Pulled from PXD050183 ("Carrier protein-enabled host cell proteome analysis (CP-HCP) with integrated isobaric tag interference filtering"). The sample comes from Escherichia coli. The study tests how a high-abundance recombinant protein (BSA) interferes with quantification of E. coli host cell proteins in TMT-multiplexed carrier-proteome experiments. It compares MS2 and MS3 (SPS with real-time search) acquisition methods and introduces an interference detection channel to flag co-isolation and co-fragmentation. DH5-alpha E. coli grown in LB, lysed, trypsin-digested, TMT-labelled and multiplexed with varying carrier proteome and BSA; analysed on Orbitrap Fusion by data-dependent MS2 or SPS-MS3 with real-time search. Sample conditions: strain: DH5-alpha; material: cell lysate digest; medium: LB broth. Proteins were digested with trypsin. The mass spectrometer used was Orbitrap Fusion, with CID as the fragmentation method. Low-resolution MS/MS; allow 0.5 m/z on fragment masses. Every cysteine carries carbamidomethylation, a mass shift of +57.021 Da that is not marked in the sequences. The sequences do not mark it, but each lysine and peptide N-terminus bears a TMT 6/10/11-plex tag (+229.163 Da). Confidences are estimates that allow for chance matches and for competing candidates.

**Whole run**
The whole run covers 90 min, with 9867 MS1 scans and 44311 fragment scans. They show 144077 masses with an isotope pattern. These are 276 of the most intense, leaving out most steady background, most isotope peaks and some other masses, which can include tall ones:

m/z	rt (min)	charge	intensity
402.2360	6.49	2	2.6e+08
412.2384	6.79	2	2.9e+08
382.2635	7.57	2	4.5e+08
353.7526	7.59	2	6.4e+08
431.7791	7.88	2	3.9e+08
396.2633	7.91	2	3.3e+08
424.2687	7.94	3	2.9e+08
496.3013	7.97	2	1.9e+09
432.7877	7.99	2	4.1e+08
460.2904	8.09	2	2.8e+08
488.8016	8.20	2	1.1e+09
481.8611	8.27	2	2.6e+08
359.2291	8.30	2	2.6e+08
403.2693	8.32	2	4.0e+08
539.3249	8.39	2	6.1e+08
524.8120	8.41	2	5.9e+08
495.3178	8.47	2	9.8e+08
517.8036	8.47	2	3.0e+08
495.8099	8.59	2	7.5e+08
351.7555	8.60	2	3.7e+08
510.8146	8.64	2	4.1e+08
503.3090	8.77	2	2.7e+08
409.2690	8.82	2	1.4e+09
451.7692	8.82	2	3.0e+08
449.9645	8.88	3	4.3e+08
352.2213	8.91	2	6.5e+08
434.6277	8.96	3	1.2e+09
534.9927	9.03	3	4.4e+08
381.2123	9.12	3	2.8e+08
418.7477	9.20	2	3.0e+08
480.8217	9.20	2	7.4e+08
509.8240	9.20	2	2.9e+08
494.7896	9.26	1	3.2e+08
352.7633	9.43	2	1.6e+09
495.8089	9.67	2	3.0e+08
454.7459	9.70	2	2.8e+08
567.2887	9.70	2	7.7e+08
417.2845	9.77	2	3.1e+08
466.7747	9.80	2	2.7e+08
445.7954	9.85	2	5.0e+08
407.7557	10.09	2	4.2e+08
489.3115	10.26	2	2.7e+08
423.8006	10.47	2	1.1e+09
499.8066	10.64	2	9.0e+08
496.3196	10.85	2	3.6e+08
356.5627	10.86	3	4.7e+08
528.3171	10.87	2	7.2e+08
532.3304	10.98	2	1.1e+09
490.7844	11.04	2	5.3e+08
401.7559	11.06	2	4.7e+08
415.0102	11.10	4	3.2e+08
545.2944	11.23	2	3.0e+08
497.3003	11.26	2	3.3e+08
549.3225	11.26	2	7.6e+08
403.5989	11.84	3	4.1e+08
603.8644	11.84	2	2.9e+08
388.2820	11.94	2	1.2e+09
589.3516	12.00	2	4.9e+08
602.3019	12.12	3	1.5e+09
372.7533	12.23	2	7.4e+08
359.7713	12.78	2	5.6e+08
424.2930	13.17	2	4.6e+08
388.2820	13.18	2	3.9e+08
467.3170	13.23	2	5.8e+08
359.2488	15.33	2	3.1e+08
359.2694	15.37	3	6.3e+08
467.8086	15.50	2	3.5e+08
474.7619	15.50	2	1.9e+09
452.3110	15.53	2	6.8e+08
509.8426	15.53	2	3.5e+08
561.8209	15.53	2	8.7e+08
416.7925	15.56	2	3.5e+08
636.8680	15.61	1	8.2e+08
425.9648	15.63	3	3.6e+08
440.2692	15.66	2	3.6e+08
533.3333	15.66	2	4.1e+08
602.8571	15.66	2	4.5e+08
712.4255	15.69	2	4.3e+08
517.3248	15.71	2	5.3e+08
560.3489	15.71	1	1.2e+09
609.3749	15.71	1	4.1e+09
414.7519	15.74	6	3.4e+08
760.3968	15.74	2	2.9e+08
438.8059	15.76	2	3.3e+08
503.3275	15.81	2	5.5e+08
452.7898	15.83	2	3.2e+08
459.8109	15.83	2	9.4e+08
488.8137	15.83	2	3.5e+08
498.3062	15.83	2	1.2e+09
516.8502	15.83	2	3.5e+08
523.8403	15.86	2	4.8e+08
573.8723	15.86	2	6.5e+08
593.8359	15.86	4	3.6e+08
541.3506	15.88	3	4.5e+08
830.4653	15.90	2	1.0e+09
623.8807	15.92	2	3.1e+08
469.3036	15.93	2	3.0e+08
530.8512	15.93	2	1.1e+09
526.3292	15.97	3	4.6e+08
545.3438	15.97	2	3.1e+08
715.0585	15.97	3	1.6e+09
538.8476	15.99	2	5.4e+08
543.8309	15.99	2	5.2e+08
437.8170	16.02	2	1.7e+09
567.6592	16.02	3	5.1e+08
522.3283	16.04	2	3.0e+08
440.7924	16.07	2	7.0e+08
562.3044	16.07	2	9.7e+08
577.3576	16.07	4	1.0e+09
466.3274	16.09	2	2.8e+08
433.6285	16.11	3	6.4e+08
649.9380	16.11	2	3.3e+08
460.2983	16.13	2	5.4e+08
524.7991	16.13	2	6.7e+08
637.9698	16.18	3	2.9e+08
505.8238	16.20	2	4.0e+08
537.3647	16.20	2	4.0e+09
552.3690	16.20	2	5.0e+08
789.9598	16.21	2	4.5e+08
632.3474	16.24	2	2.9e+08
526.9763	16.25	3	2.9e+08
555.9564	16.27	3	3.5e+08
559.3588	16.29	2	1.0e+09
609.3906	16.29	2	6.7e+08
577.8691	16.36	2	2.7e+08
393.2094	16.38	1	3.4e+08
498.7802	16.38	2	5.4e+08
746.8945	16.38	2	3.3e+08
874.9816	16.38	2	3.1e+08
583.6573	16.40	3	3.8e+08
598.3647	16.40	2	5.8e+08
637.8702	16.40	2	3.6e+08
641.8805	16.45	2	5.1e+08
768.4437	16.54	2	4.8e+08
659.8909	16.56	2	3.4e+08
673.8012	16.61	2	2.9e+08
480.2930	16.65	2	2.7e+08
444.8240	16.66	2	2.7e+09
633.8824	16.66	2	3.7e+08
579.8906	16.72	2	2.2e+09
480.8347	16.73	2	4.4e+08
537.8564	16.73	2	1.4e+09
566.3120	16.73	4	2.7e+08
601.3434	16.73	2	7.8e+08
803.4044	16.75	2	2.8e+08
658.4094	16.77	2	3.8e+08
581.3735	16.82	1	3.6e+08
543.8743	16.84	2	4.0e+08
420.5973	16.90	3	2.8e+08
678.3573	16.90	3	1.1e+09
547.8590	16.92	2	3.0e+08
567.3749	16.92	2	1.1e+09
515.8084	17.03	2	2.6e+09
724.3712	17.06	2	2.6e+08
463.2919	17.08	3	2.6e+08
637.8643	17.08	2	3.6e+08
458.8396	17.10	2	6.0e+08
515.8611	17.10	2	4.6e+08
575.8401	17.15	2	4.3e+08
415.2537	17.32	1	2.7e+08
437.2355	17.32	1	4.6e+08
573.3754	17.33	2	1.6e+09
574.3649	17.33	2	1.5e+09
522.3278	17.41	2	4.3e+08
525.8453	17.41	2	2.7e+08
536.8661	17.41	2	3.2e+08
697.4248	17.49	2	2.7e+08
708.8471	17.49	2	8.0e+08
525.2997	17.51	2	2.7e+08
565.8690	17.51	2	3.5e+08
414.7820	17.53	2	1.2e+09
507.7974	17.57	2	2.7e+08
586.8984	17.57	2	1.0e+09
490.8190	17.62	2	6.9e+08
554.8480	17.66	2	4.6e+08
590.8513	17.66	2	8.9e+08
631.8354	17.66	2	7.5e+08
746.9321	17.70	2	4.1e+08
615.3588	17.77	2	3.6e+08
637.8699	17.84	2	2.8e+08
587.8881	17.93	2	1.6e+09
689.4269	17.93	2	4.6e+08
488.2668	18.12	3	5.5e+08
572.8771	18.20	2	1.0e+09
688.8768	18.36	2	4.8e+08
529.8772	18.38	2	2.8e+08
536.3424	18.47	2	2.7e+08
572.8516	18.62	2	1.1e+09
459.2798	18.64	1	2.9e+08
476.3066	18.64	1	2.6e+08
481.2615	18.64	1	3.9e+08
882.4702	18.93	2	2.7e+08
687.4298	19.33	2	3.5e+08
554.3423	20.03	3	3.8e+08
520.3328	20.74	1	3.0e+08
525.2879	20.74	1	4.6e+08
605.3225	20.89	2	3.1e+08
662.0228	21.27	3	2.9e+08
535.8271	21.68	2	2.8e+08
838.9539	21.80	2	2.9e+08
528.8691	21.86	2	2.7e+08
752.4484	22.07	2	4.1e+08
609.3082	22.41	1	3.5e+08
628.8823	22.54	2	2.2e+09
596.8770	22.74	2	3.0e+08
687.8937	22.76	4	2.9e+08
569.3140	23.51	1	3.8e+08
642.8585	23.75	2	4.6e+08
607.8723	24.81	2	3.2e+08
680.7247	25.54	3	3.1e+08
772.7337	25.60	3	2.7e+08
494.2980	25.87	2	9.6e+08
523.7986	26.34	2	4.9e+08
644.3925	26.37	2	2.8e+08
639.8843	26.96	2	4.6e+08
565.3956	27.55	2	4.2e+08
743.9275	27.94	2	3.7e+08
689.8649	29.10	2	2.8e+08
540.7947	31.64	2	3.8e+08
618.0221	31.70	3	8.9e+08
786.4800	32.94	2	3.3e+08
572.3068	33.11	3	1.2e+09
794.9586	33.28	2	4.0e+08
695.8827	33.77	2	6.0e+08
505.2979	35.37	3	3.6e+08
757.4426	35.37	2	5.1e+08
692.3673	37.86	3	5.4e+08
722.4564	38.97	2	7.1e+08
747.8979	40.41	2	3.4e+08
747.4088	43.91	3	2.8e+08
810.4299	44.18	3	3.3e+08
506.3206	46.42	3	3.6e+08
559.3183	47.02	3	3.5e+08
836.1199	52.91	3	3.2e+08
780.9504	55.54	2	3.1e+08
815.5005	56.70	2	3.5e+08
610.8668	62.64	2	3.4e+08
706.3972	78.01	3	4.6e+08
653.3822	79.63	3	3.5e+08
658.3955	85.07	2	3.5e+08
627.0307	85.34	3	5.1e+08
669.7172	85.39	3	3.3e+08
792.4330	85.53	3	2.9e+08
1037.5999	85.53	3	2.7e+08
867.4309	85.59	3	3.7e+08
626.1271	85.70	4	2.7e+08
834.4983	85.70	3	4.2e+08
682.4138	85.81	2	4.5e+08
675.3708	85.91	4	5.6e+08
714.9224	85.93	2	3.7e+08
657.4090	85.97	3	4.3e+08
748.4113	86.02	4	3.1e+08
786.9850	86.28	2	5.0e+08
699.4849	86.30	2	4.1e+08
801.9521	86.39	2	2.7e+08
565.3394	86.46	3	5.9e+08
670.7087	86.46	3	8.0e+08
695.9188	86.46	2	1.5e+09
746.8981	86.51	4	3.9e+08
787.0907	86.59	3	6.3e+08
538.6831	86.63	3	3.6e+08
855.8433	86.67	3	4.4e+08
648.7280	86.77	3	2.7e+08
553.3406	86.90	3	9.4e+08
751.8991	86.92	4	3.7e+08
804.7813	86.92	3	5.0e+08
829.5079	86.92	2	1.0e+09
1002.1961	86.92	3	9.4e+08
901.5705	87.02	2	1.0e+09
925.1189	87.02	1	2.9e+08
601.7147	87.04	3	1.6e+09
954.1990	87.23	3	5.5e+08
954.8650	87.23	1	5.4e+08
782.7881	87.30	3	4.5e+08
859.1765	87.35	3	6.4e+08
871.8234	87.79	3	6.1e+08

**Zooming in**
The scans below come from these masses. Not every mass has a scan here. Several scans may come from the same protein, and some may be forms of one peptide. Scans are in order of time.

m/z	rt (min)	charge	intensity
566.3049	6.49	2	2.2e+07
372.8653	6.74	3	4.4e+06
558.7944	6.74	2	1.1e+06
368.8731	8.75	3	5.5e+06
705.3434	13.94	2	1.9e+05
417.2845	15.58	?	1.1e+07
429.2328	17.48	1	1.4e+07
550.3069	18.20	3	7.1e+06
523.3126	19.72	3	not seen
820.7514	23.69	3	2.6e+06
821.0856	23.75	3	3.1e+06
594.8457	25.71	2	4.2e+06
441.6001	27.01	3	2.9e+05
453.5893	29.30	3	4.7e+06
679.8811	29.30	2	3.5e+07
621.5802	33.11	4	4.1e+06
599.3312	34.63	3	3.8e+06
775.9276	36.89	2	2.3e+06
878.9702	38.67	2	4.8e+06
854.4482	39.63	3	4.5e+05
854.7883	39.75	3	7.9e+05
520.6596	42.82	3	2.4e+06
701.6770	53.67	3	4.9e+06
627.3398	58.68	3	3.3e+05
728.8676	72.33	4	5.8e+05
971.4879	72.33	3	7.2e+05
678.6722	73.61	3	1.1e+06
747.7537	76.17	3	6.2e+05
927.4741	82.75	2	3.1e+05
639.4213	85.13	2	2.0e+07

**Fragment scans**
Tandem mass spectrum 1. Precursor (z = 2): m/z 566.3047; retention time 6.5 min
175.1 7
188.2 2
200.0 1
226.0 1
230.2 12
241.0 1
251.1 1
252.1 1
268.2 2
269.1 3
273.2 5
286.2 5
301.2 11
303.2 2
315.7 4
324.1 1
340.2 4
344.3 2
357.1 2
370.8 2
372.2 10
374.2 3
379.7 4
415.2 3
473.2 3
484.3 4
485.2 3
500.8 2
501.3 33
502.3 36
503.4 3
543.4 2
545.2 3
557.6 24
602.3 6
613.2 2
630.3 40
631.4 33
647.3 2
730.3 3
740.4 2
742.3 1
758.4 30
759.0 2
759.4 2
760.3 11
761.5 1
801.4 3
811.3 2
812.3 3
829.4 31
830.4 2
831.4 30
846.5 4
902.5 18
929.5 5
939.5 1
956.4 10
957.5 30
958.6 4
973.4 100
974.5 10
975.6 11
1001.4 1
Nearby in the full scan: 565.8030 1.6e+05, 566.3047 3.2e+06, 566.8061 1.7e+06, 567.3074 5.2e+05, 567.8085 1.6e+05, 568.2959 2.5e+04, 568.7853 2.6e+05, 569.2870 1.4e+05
Interpretation: GDTQTPQR (prob. 45%) / another sequence or form (prob. 55%)
Protein: Uncharacterized transporter YfbS (yfbS, P0AFU3), if the peptide is right
Peak assignments: y1 = 175.1, y2-NH3 = 286.2, y2 = 303.2, a2 = 374.2, y4-NH3 = 484.3, y4 = 501.3, precursor-H2O^2 = 557.6, y6 = 730.3, b6-H2O = 811.3, b6 = 829.4, b6 M+1 = 830.4, a7 = 929.5, b7-H2O = 939.5, b7 = 957.5, b7 M+1 = 958.6

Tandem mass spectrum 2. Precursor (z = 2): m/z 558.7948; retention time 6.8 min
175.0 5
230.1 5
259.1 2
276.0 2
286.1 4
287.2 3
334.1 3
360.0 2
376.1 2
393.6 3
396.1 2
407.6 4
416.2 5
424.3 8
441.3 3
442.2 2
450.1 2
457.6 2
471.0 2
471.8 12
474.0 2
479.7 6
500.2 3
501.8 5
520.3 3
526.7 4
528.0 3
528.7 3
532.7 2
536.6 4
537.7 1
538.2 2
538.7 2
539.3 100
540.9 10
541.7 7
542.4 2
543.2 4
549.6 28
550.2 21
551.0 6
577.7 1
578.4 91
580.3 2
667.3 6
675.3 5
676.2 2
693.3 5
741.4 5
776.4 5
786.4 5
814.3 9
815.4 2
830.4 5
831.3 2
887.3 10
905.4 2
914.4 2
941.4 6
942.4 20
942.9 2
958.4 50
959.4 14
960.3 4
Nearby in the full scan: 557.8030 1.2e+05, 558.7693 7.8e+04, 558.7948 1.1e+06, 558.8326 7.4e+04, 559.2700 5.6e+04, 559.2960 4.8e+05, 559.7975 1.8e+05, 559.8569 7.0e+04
Interpretation: GHDQFQR (prob. 99%)
Protein: Uncharacterized protein YbeL (ybeL, P0AAU1)
Peak assignments: y1 = 175.0, y2-NH3 = 286.1, b1 = 287.2, b2 = 424.3, y3 = 450.1, b6^2 = 471.8, b3 = 539.3, precursor-H2O^2 = 549.6, y4 = 578.4, b4 = 667.3, y5-H2O = 675.3, y5 = 693.3, a5 = 786.4, b5 = 814.3, b5 M+1 = 815.4, y6 = 830.4, y6 M+1 = 831.3, a6 = 914.4, b6 = 942.4

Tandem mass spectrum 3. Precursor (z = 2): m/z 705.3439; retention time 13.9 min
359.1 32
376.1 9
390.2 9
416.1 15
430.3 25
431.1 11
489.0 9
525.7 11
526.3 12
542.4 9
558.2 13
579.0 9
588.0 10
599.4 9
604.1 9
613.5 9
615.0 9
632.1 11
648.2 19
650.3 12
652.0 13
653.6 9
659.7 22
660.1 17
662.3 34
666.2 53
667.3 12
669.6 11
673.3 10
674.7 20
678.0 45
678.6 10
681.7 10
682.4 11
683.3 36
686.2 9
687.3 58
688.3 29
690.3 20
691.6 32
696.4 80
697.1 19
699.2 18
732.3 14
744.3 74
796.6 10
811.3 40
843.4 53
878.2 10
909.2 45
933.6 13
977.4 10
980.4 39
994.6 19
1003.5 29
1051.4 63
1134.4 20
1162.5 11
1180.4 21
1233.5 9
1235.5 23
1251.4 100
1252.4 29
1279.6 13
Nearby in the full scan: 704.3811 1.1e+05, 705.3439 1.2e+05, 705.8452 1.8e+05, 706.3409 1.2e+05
Interpretation: EAAGGEVCMTR (prob. 99%)
Protein: 3-deoxy-manno-octulosonate cytidylyltransferase (kdsB, P04951)
Peak assignments: b1 = 359.1, b2 = 430.3, y10^2 = 526.3, b4 = 558.2, y5-H2O = 648.2, y5 = 666.2, y5 M+1 = 667.3, precursor-H2O^2 = 696.4, b6 = 744.3, b7 = 843.4, y8 = 909.2, y9 = 980.4, b8 = 1003.5, y10 = 1051.4, b9 = 1134.4, b10 = 1235.5

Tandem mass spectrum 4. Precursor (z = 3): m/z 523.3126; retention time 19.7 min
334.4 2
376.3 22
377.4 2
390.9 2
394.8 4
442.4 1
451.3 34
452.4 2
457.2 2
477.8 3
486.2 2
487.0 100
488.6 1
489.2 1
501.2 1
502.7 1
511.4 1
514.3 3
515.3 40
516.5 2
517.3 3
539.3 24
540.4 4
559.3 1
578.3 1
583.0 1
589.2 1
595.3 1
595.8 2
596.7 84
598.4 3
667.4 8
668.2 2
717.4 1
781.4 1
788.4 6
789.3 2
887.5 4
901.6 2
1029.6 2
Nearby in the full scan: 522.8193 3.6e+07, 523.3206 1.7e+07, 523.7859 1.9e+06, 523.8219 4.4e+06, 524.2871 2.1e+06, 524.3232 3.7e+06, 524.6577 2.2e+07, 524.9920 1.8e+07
Interpretation: VTESAALAGYK (prob. 99%)
Protein: Fructose-1,6-bisphosphatase 1 class 2 (glpX, P0A9C9)
Peak assignments: y4^2 = 334.4, y1 = 376.3, y1 M+1 = 377.4, y5^2 = 390.9, b6^2 = 394.8, b7^2 = 451.3, b8-H2O^2 = 477.8, b8^2 = 487.0, b9^2 = 515.3, precursor-H2O^3 = 517.3, y2 = 539.3, y2 M+1 = 540.4, b10^2 = 596.7, y4 = 667.4, y4 M+1 = 668.2, b5 = 717.4, b6 = 788.4, b6 M+1 = 789.3, b9 = 1029.6

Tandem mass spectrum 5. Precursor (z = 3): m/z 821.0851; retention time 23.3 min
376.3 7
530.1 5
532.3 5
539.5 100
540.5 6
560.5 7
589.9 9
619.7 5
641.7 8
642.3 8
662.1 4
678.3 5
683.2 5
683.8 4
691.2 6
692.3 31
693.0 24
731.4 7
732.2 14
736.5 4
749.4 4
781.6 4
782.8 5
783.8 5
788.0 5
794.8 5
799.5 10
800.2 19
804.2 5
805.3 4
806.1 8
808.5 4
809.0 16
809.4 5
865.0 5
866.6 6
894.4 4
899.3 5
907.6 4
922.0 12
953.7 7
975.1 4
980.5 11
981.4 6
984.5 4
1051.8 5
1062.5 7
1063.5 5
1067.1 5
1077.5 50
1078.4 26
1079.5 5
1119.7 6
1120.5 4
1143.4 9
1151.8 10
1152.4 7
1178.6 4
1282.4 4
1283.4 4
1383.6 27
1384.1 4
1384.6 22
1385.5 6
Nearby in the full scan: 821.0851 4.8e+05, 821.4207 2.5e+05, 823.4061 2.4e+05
Interpretation: AQGDMPAYGYTPPYTDGAK (prob. 90%) / AQGNMPAYGYTPPYTDGAK selected as M+1 (prob. 10%)
Protein: Periplasmic oligopeptide-binding protein OppA (oppA, P23843) (or a close relative)
Peak assignments under the best match: y1 = 376.3, y8^2 = 539.5, y9^2 = 589.9, b10^2 = 642.3, b11-H2O^2 = 683.8, b11^2 = 692.3, b5 or b12-H2O^2 = 732.2, b15^2 or y15-H2O^2 = 922.0, y7 = 980.5, y7 M+1 = 981.4, y8 = 1077.5, y8 M+1 = 1078.4, y9 = 1178.6

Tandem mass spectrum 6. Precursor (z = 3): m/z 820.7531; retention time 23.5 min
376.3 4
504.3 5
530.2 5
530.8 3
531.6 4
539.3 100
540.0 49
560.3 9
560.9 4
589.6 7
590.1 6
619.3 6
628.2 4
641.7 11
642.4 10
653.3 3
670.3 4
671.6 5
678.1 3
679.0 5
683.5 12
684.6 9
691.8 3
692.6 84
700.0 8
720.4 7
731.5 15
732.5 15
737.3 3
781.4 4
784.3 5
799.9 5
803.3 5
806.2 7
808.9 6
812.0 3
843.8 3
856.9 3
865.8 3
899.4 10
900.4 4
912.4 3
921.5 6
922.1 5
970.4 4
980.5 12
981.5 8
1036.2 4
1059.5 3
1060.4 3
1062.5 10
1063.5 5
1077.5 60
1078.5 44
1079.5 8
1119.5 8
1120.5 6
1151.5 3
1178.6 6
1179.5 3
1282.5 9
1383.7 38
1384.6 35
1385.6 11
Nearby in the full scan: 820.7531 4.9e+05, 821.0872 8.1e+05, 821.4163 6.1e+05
Interpretation: AQGNMPAYGYTPPYTDGAK (prob. 99%)
Protein: Periplasmic oligopeptide-binding protein OppA (oppA, P23843)
Peak assignments: y1 = 376.3, y3 = 504.3, y8^2 = 539.3, b9^2 = 560.3, y4 = 619.3, b10^2 = 641.7, b11-H2O^2 = 683.5, b11^2 = 692.6, y11^2 = 700.0, y5 = 720.4, b5 or b12-H2O^2 = 731.5, y12^2 = 781.4, b7 = 899.4, b7 M+1 = 900.4, b15-H2O^2 = 912.4, b15^2 = 921.5, y7 = 980.5, y7 M+1 = 981.5, y8-H2O = 1059.5, b8 = 1062.5, b8 M+1 = 1063.5, y8 = 1077.5, y8 M+1 = 1078.5, b9 = 1119.5, b9 M+1 = 1120.5, y9 = 1178.6, y9 M+1 = 1179.5, b10 = 1282.5, b11 = 1383.7, b11 M+1 = 1384.6

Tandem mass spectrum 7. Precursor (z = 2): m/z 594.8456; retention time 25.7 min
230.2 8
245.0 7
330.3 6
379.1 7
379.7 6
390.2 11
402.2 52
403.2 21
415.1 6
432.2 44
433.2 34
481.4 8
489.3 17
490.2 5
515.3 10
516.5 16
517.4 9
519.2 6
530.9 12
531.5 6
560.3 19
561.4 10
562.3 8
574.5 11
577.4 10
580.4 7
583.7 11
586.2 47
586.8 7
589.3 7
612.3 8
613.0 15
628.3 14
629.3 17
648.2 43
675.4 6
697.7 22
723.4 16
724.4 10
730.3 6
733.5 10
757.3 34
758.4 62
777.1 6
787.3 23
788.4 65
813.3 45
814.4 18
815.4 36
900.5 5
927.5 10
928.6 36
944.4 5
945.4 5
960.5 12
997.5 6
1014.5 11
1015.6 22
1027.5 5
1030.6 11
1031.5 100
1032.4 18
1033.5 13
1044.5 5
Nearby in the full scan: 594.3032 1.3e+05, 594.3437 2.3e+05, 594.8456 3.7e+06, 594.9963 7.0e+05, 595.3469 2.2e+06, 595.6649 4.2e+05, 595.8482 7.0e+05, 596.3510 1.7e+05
Interpretation: GDLLEGISR (prob. 99%)
Protein: Fructose-1,6-bisphosphatase 1 class 2 (glpX, P0A9C9)
Peak assignments: y2-NH3 = 245.0, b2 = 402.2, y4 = 432.2, b3 = 515.3, precursor-H2O^2 = 586.2, b4 = 628.3, b5 = 757.3, y7 = 787.3, b6 = 814.4, b7 = 927.5, b8-NH3 = 997.5, b8 = 1014.5

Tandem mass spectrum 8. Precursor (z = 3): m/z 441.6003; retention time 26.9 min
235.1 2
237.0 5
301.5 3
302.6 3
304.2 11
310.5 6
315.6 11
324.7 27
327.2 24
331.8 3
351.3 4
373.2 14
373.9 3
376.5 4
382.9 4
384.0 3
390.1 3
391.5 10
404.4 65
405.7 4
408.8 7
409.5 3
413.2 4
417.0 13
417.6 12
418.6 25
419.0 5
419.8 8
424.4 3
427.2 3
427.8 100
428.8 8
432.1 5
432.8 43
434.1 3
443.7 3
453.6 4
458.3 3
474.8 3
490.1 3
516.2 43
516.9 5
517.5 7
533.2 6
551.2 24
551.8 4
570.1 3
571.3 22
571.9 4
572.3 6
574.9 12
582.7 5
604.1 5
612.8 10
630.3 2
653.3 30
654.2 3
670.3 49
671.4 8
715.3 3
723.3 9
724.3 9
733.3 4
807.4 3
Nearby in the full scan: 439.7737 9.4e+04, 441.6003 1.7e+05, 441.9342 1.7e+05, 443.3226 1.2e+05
Interpretation: PMIVHVLER (prob. 99%)
Protein: 3-deoxy-manno-octulosonate cytidylyltransferase (kdsB, P04951)
Peak assignments: y2 = 304.2, b1 or y5^2 = 327.2, b5^2 = 404.4, y3 = 417.0, b2 = 458.3, y4 = 516.2, b3 = 571.3, b8^2 = 574.9, y5 = 653.3, y5 M+1 = 654.2, b4 = 670.3, b4 M+1 = 671.4, b5 = 807.4

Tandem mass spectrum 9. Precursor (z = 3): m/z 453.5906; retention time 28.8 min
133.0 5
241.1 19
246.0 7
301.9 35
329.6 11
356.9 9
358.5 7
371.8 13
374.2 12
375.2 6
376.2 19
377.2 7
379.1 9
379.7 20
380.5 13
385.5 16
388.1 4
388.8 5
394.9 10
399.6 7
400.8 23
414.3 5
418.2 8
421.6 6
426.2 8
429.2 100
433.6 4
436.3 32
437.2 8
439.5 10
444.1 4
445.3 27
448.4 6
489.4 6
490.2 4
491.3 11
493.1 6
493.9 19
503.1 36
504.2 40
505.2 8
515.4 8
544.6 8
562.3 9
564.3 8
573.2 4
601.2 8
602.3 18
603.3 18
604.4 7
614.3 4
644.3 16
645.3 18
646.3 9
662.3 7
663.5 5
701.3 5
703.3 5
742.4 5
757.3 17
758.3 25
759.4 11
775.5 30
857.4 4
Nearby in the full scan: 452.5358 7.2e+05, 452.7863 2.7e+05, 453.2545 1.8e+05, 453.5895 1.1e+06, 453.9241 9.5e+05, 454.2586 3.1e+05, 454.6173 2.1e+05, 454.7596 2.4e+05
Interpretation: DIDALVEQAR (prob. 99%)
Protein: Uncharacterized protein YbeL (ybeL, P0AAU1)
Peak assignments: y2 = 246.0, y5^2 = 301.9, y3 = 374.2, b5^2 = 379.7, b6^2 = 429.2, y4 = 503.1, b3 = 573.2, y5 = 602.3, b4 = 644.3, b5 = 757.3

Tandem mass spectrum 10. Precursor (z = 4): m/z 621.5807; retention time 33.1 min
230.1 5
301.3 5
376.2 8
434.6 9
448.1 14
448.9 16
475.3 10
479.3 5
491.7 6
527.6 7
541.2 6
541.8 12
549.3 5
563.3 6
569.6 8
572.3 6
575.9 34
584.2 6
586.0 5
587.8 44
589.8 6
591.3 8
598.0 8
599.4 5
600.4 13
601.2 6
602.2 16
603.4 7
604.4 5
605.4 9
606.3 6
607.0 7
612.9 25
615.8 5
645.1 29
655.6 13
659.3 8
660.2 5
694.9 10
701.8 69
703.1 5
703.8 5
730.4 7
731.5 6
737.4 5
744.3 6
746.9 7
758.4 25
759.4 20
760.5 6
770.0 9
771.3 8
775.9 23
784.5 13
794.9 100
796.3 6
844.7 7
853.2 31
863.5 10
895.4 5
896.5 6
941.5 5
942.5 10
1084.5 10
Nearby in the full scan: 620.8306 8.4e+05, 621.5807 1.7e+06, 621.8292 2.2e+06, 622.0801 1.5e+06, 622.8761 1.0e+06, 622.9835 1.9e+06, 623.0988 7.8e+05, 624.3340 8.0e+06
Interpretation: GWEGVHWLDSEKPEQAR selected as M+1 (prob. 30%) / GWEGVHWLDSEKPEQ(+0.98)AR (prob. 20%) / another sequence or form (prob. 50%)
Protein: tRNA dimethylallyltransferase (miaA, Q8XDN3), if the peptide is right
Peak assignments under the best match: b6^2 = 448.1, y12^3 = 575.9, b3-H2O = 584.2, y8^2 = 587.8, b8^2 = 598.0, y5 = 600.4, y5 M+1 = 601.2, b3 = 602.2, y9^2 = 645.1, b9^2 = 655.6, b4 = 659.3, y10^2 = 701.8, b5 = 758.4, b6 = 895.4, b12^2 = 942.5

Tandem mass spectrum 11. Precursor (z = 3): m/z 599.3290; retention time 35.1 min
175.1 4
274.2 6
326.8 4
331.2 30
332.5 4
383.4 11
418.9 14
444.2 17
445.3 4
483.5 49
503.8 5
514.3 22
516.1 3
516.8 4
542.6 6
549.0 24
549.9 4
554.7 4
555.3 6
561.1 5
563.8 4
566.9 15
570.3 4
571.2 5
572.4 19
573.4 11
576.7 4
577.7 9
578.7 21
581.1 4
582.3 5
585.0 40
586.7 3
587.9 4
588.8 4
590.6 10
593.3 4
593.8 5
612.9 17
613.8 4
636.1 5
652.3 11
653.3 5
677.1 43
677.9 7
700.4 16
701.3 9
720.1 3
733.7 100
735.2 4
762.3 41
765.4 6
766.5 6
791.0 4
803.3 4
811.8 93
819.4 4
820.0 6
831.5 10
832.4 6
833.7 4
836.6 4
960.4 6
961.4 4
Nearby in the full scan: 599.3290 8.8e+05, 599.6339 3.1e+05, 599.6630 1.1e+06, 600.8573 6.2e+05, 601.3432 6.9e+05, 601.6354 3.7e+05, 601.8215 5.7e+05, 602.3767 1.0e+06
Interpretation: HDAVIAEMQQLGVR (prob. 99%)
Protein: Fructose-1,6-bisphosphatase 1 class 2 (glpX, P0A9C9)
Peak assignments: y1 = 175.1, y2 = 274.2, y3 = 331.2, b5^2 = 383.4, b6^2 = 418.9, y4 = 444.2, y4 M+1 = 445.3, b7^2 = 483.5, b8^2 = 549.0, y5-NH3 = 555.3, y5 = 572.4, b9^2 = 612.9, b4 = 652.3, b4 M+1 = 653.3, b10^2 = 677.1, y6 = 700.4, y6 M+1 = 701.3, b11^2 = 733.7, b12^2 = 762.3, b5 = 765.4, b13^2 = 811.8, y7 = 831.5, y7 M+1 = 832.4, b6 = 836.6, y8 = 960.4, y8 M+1 = 961.4

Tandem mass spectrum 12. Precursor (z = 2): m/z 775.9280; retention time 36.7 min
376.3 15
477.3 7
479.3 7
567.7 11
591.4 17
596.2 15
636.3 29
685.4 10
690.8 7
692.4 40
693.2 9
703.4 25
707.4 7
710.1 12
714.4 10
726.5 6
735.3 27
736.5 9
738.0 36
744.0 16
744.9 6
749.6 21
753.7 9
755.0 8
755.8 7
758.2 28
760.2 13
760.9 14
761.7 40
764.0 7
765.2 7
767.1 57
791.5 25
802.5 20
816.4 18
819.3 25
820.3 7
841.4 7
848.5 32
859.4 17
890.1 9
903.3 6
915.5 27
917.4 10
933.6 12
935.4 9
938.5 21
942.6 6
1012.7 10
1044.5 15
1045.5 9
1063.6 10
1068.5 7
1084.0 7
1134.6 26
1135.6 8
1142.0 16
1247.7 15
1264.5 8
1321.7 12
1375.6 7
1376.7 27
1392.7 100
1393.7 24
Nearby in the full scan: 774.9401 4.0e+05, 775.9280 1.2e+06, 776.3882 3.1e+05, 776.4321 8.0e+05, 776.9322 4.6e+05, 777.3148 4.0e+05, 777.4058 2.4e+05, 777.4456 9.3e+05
Interpretation: GGYEVLSQALER (prob. 99%)
Protein: 7-carboxy-7-deazaguanine synthase (queE, P64555)
Peak assignments: a3 = 479.3, b4 = 636.3, y6-H2O = 685.4, y6 = 703.4, a5 = 707.4, b5 = 735.3, b5 M+1 = 736.5, precursor-H2O^2 = 767.1, y7 = 816.4, b6 = 848.5, y8 = 915.5, b7-H2O = 917.4, b7 = 935.4, y9 = 1044.5, y9 M+1 = 1045.5, b8 = 1063.6, b9 = 1134.6, b9 M+1 = 1135.6, b10 = 1247.7, y11 = 1264.5, b11 = 1376.7

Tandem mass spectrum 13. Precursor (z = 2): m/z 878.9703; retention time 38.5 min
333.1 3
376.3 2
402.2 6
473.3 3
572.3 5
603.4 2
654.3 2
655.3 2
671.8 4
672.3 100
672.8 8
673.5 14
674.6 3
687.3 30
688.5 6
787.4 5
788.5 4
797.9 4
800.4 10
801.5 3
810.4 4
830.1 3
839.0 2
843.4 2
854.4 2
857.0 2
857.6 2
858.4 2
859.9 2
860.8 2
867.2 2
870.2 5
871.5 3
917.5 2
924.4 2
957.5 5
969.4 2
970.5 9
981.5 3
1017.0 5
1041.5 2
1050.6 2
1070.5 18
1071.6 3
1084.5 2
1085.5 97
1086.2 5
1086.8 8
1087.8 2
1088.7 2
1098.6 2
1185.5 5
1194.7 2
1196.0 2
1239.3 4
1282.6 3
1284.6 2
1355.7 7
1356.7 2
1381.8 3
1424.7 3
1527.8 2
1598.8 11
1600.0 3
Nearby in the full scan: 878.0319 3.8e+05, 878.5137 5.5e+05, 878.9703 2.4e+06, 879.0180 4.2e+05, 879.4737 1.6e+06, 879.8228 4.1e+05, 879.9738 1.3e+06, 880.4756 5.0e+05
Interpretation: GDAVDIAVDPIEGTR (prob. 99%)
Protein: Fructose-1,6-bisphosphatase 1 class 2 (glpX, P0A9C9)
Peak assignments: y3 = 333.1, b2 = 402.2, b3 = 473.3, b4 = 572.3, y6-H2O = 654.3, y6-NH3 = 655.3, y6 = 672.3, b5 = 687.3, b5 M+1 = 688.5, y7 = 787.4, b6 = 800.4, b6 M+1 = 801.5, b7 = 871.5, y9 = 957.5, b8 = 970.5, y10 = 1070.5, y10 M+1 = 1071.6, b9 = 1085.5, y11 = 1185.5, y12 = 1284.6, y13 = 1355.7, y13 M+1 = 1356.7, b12 = 1424.7

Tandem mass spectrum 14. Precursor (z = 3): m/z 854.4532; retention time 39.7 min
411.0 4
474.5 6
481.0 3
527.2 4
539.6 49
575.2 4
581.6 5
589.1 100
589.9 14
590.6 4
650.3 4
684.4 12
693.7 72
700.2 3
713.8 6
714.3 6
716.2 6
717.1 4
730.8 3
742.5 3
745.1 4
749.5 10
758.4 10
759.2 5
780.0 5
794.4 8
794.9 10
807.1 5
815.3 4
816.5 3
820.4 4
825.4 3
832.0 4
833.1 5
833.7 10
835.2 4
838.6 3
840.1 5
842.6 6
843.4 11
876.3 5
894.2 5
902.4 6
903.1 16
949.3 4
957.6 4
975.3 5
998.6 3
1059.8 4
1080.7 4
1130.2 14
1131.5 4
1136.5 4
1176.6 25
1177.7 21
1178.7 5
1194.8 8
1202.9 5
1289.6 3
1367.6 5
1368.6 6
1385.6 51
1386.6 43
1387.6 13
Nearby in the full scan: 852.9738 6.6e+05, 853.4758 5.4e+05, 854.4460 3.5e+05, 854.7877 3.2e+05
Interpretation: IHVAVAQEVPGTGVDTPEDLER (prob. 90%)
Protein: 3-deoxy-manno-octulosonate cytidylyltransferase (kdsB, P04951)
Peak assignments: b8^2 = 539.6, b9^2 = 589.1, y13-H2O^2 = 684.4, y13^2 = 693.7, b13^2 = 745.1, b5 = 749.5, y6 = 758.4, y6 M+1 = 759.2, b14^2 = 794.9, b15-NH3^2 or b15-H2O^2 = 843.4, b16^2 = 902.4, b9 = 1176.6, b9 M+1 = 1177.7, y13-H2O = 1367.6, y13-NH3 = 1368.6, y13 = 1385.6, y13 M+1 = 1386.6

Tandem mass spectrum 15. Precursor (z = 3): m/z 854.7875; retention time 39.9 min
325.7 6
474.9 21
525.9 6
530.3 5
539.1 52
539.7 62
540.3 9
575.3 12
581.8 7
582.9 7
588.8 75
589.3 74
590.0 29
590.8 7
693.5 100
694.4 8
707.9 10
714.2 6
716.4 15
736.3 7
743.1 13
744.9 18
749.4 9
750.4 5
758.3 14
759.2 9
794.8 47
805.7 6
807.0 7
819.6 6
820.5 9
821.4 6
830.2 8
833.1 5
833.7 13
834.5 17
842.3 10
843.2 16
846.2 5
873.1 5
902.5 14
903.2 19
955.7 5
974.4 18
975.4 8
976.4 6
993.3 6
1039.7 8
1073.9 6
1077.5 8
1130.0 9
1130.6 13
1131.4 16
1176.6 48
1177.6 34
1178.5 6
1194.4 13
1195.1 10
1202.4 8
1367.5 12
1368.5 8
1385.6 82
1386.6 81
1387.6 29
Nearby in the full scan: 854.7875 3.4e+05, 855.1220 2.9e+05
Interpretation: IHVAVAQEVPGTGVDTPEDLER selected as M+1 (prob. 90%)
Protein: 3-deoxy-manno-octulosonate cytidylyltransferase (kdsB, P04951)
Peak assignments: b4^2 = 325.7, b7^2 = 474.9, b8^2 = 539.7, b9^2 = 588.8, y13^2 = 693.5, b12^2 = 716.4, y14^2 = 743.1, b13^2 = 744.9, b5 = 749.4, b5 M+1 = 750.4, y6 = 758.3, y6 M+1 = 759.2, b14^2 = 794.8, b6 = 820.5, b6 M+1 = 821.4, y7-NH3 = 842.3, b15-H2O^2 = 843.2, b16^2 = 902.5, y8 = 974.4, y8 M+1 = 975.4, b8 = 1077.5, b20^2 = 1130.0, y10 = 1130.6, b9 = 1176.6, b9 M+1 = 1177.6, b21^2 = 1194.4, y13 = 1385.6, y13 M+1 = 1386.6

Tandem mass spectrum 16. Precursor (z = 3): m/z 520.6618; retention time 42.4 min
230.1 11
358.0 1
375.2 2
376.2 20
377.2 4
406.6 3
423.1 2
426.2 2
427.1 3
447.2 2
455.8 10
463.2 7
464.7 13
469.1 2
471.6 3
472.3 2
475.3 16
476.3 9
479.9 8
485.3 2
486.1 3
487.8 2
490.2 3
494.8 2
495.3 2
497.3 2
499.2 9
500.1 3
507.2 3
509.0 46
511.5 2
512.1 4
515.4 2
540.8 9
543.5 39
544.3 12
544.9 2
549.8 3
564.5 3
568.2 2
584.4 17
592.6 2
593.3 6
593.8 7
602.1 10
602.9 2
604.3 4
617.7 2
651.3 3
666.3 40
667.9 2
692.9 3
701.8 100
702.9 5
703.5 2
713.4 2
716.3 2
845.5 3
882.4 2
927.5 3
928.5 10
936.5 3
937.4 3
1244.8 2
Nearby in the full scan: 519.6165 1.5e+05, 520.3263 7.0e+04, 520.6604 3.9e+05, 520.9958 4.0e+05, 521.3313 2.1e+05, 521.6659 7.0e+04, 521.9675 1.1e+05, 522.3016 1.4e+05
Interpretation: QKPDGTVK (prob. 60%) / another sequence or form (prob. 40%)
Peak assignments: y1 = 376.2, y1 M+1 = 377.2, b4-NH3^2 or b4-H2O^2 = 455.8, b4^2 = 464.7, y2 = 475.3, b6^2 = 543.5, y7^2 = 602.1, y6 = 845.5, b4 = 927.5

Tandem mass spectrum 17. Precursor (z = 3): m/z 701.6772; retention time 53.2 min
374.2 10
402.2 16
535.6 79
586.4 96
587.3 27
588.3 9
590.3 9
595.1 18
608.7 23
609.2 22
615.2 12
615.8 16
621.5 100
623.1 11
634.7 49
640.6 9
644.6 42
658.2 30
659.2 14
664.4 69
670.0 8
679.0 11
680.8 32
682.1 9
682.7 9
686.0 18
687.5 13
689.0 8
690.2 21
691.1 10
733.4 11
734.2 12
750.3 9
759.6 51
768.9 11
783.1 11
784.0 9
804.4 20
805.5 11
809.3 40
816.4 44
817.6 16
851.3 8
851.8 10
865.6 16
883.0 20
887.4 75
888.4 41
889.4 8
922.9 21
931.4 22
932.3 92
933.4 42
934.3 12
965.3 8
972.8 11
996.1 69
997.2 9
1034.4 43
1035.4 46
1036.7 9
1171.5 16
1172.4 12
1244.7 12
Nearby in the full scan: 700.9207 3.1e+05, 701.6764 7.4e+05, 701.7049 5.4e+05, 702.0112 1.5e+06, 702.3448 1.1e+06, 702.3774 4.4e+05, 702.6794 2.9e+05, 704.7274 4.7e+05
Interpretation: GDMGDVQHFADDVIAQR (prob. 99%)
Protein: Nickel-responsive regulator (nikR, P0A6Z8)
Peak assignments: y3 = 374.2, b2 = 402.2, b8^2 = 535.6, y5 or y10^2 = 586.4, b4 = 590.3, b9^2 = 608.7, b10^2 = 644.6, b12^2 = 759.6, b6 = 804.4, b6 M+1 = 805.5, b13^2 = 809.3, y7 = 816.4, y7 M+1 = 817.6, y15^2 = 851.8, b14^2 = 865.6, y8 = 887.4, y8 M+1 = 888.4, b7 = 932.3, b7 M+1 = 933.4, b16^2 = 965.3, y9 = 1034.4, y10 = 1171.5, y10 M+1 = 1172.4

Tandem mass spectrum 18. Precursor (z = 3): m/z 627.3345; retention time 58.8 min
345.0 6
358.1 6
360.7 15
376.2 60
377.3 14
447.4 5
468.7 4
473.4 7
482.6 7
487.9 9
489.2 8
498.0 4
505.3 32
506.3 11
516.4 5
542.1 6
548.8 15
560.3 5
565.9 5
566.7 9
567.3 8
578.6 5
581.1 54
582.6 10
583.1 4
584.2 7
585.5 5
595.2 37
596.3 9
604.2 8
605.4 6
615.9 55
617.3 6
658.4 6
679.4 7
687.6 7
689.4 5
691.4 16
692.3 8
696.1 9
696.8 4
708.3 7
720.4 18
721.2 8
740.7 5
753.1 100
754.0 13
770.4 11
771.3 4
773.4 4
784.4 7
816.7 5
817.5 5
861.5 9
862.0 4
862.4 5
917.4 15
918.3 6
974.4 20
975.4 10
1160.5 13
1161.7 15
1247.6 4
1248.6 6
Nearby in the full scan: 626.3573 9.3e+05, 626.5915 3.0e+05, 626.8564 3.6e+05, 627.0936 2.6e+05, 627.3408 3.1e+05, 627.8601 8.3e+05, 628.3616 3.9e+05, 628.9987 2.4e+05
Interpretation: QPEWFGWSQEK (prob. 99%)
Protein: Periplasmic oligopeptide-binding protein OppA (oppA, P23843)
Peak assignments: b1 = 358.1, y4^2 = 360.7, y1 = 376.2, y1 M+1 = 377.3, b6^2 = 487.9, y2 = 505.3, y2 M+1 = 506.3, b3-NH3 = 567.3, b7^2 = 581.1, b3 = 584.2, y4 = 720.4, y4 M+1 = 721.2, b10^2 = 753.1, b4 = 770.4, b4 M+1 = 771.3, b5 = 917.4, b5 M+1 = 918.3, b6 = 974.4, b6 M+1 = 975.4, b7 = 1160.5, b8 = 1247.6

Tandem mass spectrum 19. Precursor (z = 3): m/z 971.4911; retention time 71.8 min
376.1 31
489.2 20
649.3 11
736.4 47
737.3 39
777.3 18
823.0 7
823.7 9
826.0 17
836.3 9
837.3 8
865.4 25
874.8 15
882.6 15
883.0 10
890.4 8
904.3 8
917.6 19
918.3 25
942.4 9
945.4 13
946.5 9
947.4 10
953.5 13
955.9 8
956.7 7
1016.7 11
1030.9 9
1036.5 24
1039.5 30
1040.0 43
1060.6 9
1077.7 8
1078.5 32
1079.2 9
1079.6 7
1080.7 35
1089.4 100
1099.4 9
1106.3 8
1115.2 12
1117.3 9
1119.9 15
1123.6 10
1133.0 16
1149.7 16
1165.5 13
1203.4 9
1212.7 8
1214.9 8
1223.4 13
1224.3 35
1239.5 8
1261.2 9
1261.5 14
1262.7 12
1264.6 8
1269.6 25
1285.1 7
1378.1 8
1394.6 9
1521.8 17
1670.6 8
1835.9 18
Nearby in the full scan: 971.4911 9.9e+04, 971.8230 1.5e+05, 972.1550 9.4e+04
Interpretation: STPDFSTAENNQELANEVSCLK (prob. 99%)
Protein: Uncharacterized protein YecF (yecF, P0AD07)
Peak assignments: y1 = 376.1, y2 = 489.2, y3 = 649.3, y4 = 736.4, b5 = 777.3, b13^2 = 826.0, a6 = 836.3, y13-H2O^2 = 865.4, y13^2 = 874.8, b14^2 = 882.6, b15^2 = 918.3, b7-H2O or y6-NH3 = 947.4, b8 = 1036.5, b17^2 = 1040.0, y7 = 1078.5, b18^2 = 1089.4, b19-H2O^2 = 1123.6, y8 = 1149.7, b9 = 1165.5, b20-H2O^2 = 1203.4, b20^2 = 1212.7, b10-H2O = 1261.5, b21^2 = 1269.6, b12 = 1521.8

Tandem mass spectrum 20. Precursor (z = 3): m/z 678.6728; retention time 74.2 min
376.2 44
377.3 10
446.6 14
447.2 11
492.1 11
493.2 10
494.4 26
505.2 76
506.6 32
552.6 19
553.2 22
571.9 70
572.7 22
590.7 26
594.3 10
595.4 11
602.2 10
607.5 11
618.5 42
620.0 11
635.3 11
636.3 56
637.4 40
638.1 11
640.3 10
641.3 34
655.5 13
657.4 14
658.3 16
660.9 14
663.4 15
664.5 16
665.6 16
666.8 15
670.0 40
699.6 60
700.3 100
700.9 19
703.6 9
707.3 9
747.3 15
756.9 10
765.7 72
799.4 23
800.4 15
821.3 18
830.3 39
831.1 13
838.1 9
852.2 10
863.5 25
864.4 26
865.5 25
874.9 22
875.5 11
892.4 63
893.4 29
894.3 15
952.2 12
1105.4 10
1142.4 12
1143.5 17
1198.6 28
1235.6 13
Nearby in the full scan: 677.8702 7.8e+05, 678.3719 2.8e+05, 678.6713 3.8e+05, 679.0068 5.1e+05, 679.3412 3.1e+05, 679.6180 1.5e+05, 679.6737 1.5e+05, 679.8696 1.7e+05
Interpretation: GCFLNAPDMYMEK (prob. 99%)
Protein: Fructose-1,6-bisphosphatase 1 class 2 (glpX, P0A9C9)
Peak assignments: y1 = 376.2, y1 M+1 = 377.3, b6^2 = 446.6, b2 = 447.2, y2 = 505.2, b8^2 = 553.2, y7^2 = 571.9, b3 = 594.3, y8^2 = 607.5, b9^2 = 618.5, y3 = 636.3, y9^2 = 664.5, b10^2 = 700.3, b4 = 707.3, b11^2 = 765.7, y4 = 799.4, y4 M+1 = 800.4, b5 = 821.3, b12^2 = 830.3, b6 = 892.4, b6 M+1 = 893.4, y7 = 1142.4, b9 = 1235.6

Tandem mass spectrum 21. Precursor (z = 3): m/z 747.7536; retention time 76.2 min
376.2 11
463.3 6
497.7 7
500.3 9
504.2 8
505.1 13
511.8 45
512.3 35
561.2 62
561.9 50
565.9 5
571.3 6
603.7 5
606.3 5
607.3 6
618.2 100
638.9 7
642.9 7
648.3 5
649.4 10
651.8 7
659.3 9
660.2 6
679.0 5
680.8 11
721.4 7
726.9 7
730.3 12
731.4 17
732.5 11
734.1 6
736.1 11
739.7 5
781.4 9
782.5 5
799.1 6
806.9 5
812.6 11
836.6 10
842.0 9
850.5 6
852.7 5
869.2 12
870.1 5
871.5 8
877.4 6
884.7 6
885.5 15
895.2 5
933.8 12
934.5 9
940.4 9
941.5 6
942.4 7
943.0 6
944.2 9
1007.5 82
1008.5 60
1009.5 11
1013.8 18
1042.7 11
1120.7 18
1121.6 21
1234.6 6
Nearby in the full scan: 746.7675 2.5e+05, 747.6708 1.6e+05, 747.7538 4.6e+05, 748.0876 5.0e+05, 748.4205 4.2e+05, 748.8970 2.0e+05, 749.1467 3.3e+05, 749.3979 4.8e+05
Interpretation: QPGFPEHVLPEYLEK (prob. 99%)
Protein: tRNA-cytidine(32) 2-sulfurtransferase (ttcA, Q8X8Q5)
Peak assignments: y1 = 376.2, y6^2 = 504.2, y2 = 505.1, b7^2 = 511.8, b3 = 512.3, b8^2 or y7^2 = 561.2, y3 or b9^2 = 618.2, b4 = 659.3, y9^2 = 679.0, y4 = 781.4, y4 M+1 = 782.5, b12^2 = 812.6, b13^2 = 869.2, b6 = 885.5, b14^2 or y14-H2O^2 = 933.8, y14^2 = 942.4, y6 = 1007.5, y6 M+1 = 1008.5, y7 = 1120.7, b8 = 1121.6, b9 = 1234.6

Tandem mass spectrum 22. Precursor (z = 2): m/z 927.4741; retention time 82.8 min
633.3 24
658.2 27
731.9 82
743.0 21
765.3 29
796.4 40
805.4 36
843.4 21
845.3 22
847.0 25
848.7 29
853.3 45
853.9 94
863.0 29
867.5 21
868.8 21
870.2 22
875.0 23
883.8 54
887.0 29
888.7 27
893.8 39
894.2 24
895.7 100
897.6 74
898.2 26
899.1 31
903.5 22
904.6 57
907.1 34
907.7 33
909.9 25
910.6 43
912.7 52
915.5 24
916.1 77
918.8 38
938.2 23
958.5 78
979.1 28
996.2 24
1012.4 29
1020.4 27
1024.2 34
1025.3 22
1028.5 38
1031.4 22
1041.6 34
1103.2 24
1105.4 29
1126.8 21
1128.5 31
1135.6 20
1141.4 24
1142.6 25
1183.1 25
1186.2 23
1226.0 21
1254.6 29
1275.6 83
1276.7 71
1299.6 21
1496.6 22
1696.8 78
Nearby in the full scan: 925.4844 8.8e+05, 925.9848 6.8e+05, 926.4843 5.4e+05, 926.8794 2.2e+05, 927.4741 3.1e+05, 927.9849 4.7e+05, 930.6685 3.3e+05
Interpretation: no peptide assigned

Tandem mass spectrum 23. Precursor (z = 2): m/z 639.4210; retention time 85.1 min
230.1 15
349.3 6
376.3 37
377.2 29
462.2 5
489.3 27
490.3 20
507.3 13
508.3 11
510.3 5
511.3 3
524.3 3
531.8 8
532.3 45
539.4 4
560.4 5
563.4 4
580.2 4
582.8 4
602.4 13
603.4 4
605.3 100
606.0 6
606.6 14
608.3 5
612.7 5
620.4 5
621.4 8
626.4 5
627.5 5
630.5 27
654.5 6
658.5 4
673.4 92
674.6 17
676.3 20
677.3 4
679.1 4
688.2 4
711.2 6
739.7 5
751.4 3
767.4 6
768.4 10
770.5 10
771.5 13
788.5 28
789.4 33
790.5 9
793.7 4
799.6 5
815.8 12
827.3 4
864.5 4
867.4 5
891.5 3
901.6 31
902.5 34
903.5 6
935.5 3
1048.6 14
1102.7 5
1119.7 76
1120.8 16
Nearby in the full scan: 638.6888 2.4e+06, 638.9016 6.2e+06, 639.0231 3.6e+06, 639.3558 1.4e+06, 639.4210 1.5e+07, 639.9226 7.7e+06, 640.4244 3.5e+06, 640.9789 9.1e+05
Interpretation: M(+15.99)LSVLLK (prob. 70%) / another sequence or form (prob. 30%)
Protein: Uncharacterized protein (Z5863, A0A0H3JKF2), if the peptide is right
Peak assignments: a1 = 349.3, y1 = 376.3, a2 = 462.2, y2 = 489.3, y3 = 602.4, y3 M+1 = 603.4, precursor-H2O^2 = 630.5, b4-H2O = 658.5, b4 = 676.3, b4 M+1 = 677.3, y5-H2O = 770.5, y5-NH3 or b5-H2O = 771.5, y5 = 788.5, b5 = 789.4, b5 M+1 = 790.5, y6 = 901.6, b6 = 902.5, b6 M+1 = 903.5

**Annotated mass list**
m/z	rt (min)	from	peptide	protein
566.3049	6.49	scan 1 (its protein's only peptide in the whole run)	GDTQTPQR (only a guess)	yfbS, if the peptide is right (rests on one peptide)
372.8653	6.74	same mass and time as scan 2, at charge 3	GHDQFQR	ybeL
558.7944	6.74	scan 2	GHDQFQR	ybeL
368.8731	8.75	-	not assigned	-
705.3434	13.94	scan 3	EAAGGEVCMTR	kdsB
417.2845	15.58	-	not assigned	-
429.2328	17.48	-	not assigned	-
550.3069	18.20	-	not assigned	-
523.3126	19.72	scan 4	VTESAALAGYK	glpX
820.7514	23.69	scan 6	AQGNMPAYGYTPPYTDGAK	oppA
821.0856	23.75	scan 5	AQGDMPAYGYTPPYTDGAK	oppA (or a close relative)
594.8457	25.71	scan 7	GDLLEGISR	glpX
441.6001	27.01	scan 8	PMIVHVLER	kdsB
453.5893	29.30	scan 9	DIDALVEQAR	ybeL
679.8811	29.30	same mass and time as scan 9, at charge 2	DIDALVEQAR	ybeL
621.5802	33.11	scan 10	GWEGVHWLDSEKPEQAR selected as M+1 (only a guess)	miaA, if the peptide is right
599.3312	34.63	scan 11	HDAVIAEMQQLGVR	glpX
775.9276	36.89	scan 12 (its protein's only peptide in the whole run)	GGYEVLSQALER	queE (rests on one peptide)
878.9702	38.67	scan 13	GDAVDIAVDPIEGTR	glpX
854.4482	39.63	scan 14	IHVAVAQEVPGTGVDTPEDLER	kdsB
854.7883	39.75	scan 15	IHVAVAQEVPGTGVDTPEDLER selected as M+1	kdsB
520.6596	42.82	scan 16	QKPDGTVK (uncertain)	-
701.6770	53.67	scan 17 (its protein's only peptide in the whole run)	GDMGDVQHFADDVIAQR	nikR (rests on one peptide)
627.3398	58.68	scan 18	QPEWFGWSQEK	oppA
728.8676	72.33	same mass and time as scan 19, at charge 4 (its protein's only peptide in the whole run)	STPDFSTAENNQELANEVSCLK	yecF (rests on one peptide)
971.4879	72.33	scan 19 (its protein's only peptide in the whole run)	STPDFSTAENNQELANEVSCLK	yecF (rests on one peptide)
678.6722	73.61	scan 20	GCFLNAPDMYMEK	glpX
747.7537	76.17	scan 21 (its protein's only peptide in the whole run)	QPGFPEHVLPEYLEK	ttcA (rests on one peptide)
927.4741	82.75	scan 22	not assigned	-
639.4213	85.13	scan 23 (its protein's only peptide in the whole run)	M(+15.99)LSVLLK (uncertain)	Uncharacterized protein (A0A0H3JKF2), if the peptide is right (rests on one peptide)

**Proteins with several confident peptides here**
- Scans 2 and 9: 2 peptides of Uncharacterized protein YbeL (ybeL, P0AAU1). These scans cover residues 25-34 and 149-155 of its 160 residues.
- Scans 3, 8, 14 and 15: 3 peptides of 3-deoxy-manno-octulosonate cytidylyltransferase (kdsB, P04951). These scans cover residues 28-36, 59-69 and 221-242 of its 248 residues.
- Scans 4, 7, 11, 13 and 20: 5 peptides of Fructose-1,6-bisphosphatase 1 class 2 (glpX, P0A9C9). These scans cover residues 12-22, 77-91, 110-122, 167-180 and 288-296 of its 336 residues.
- Scans 5, 6 and 18: 3 peptides of Periplasmic oligopeptide-binding protein OppA (oppA, P23843). These scans cover residues 334-352 and 355-365 of its 543 residues. 1 of the peptides could also come from a close relative.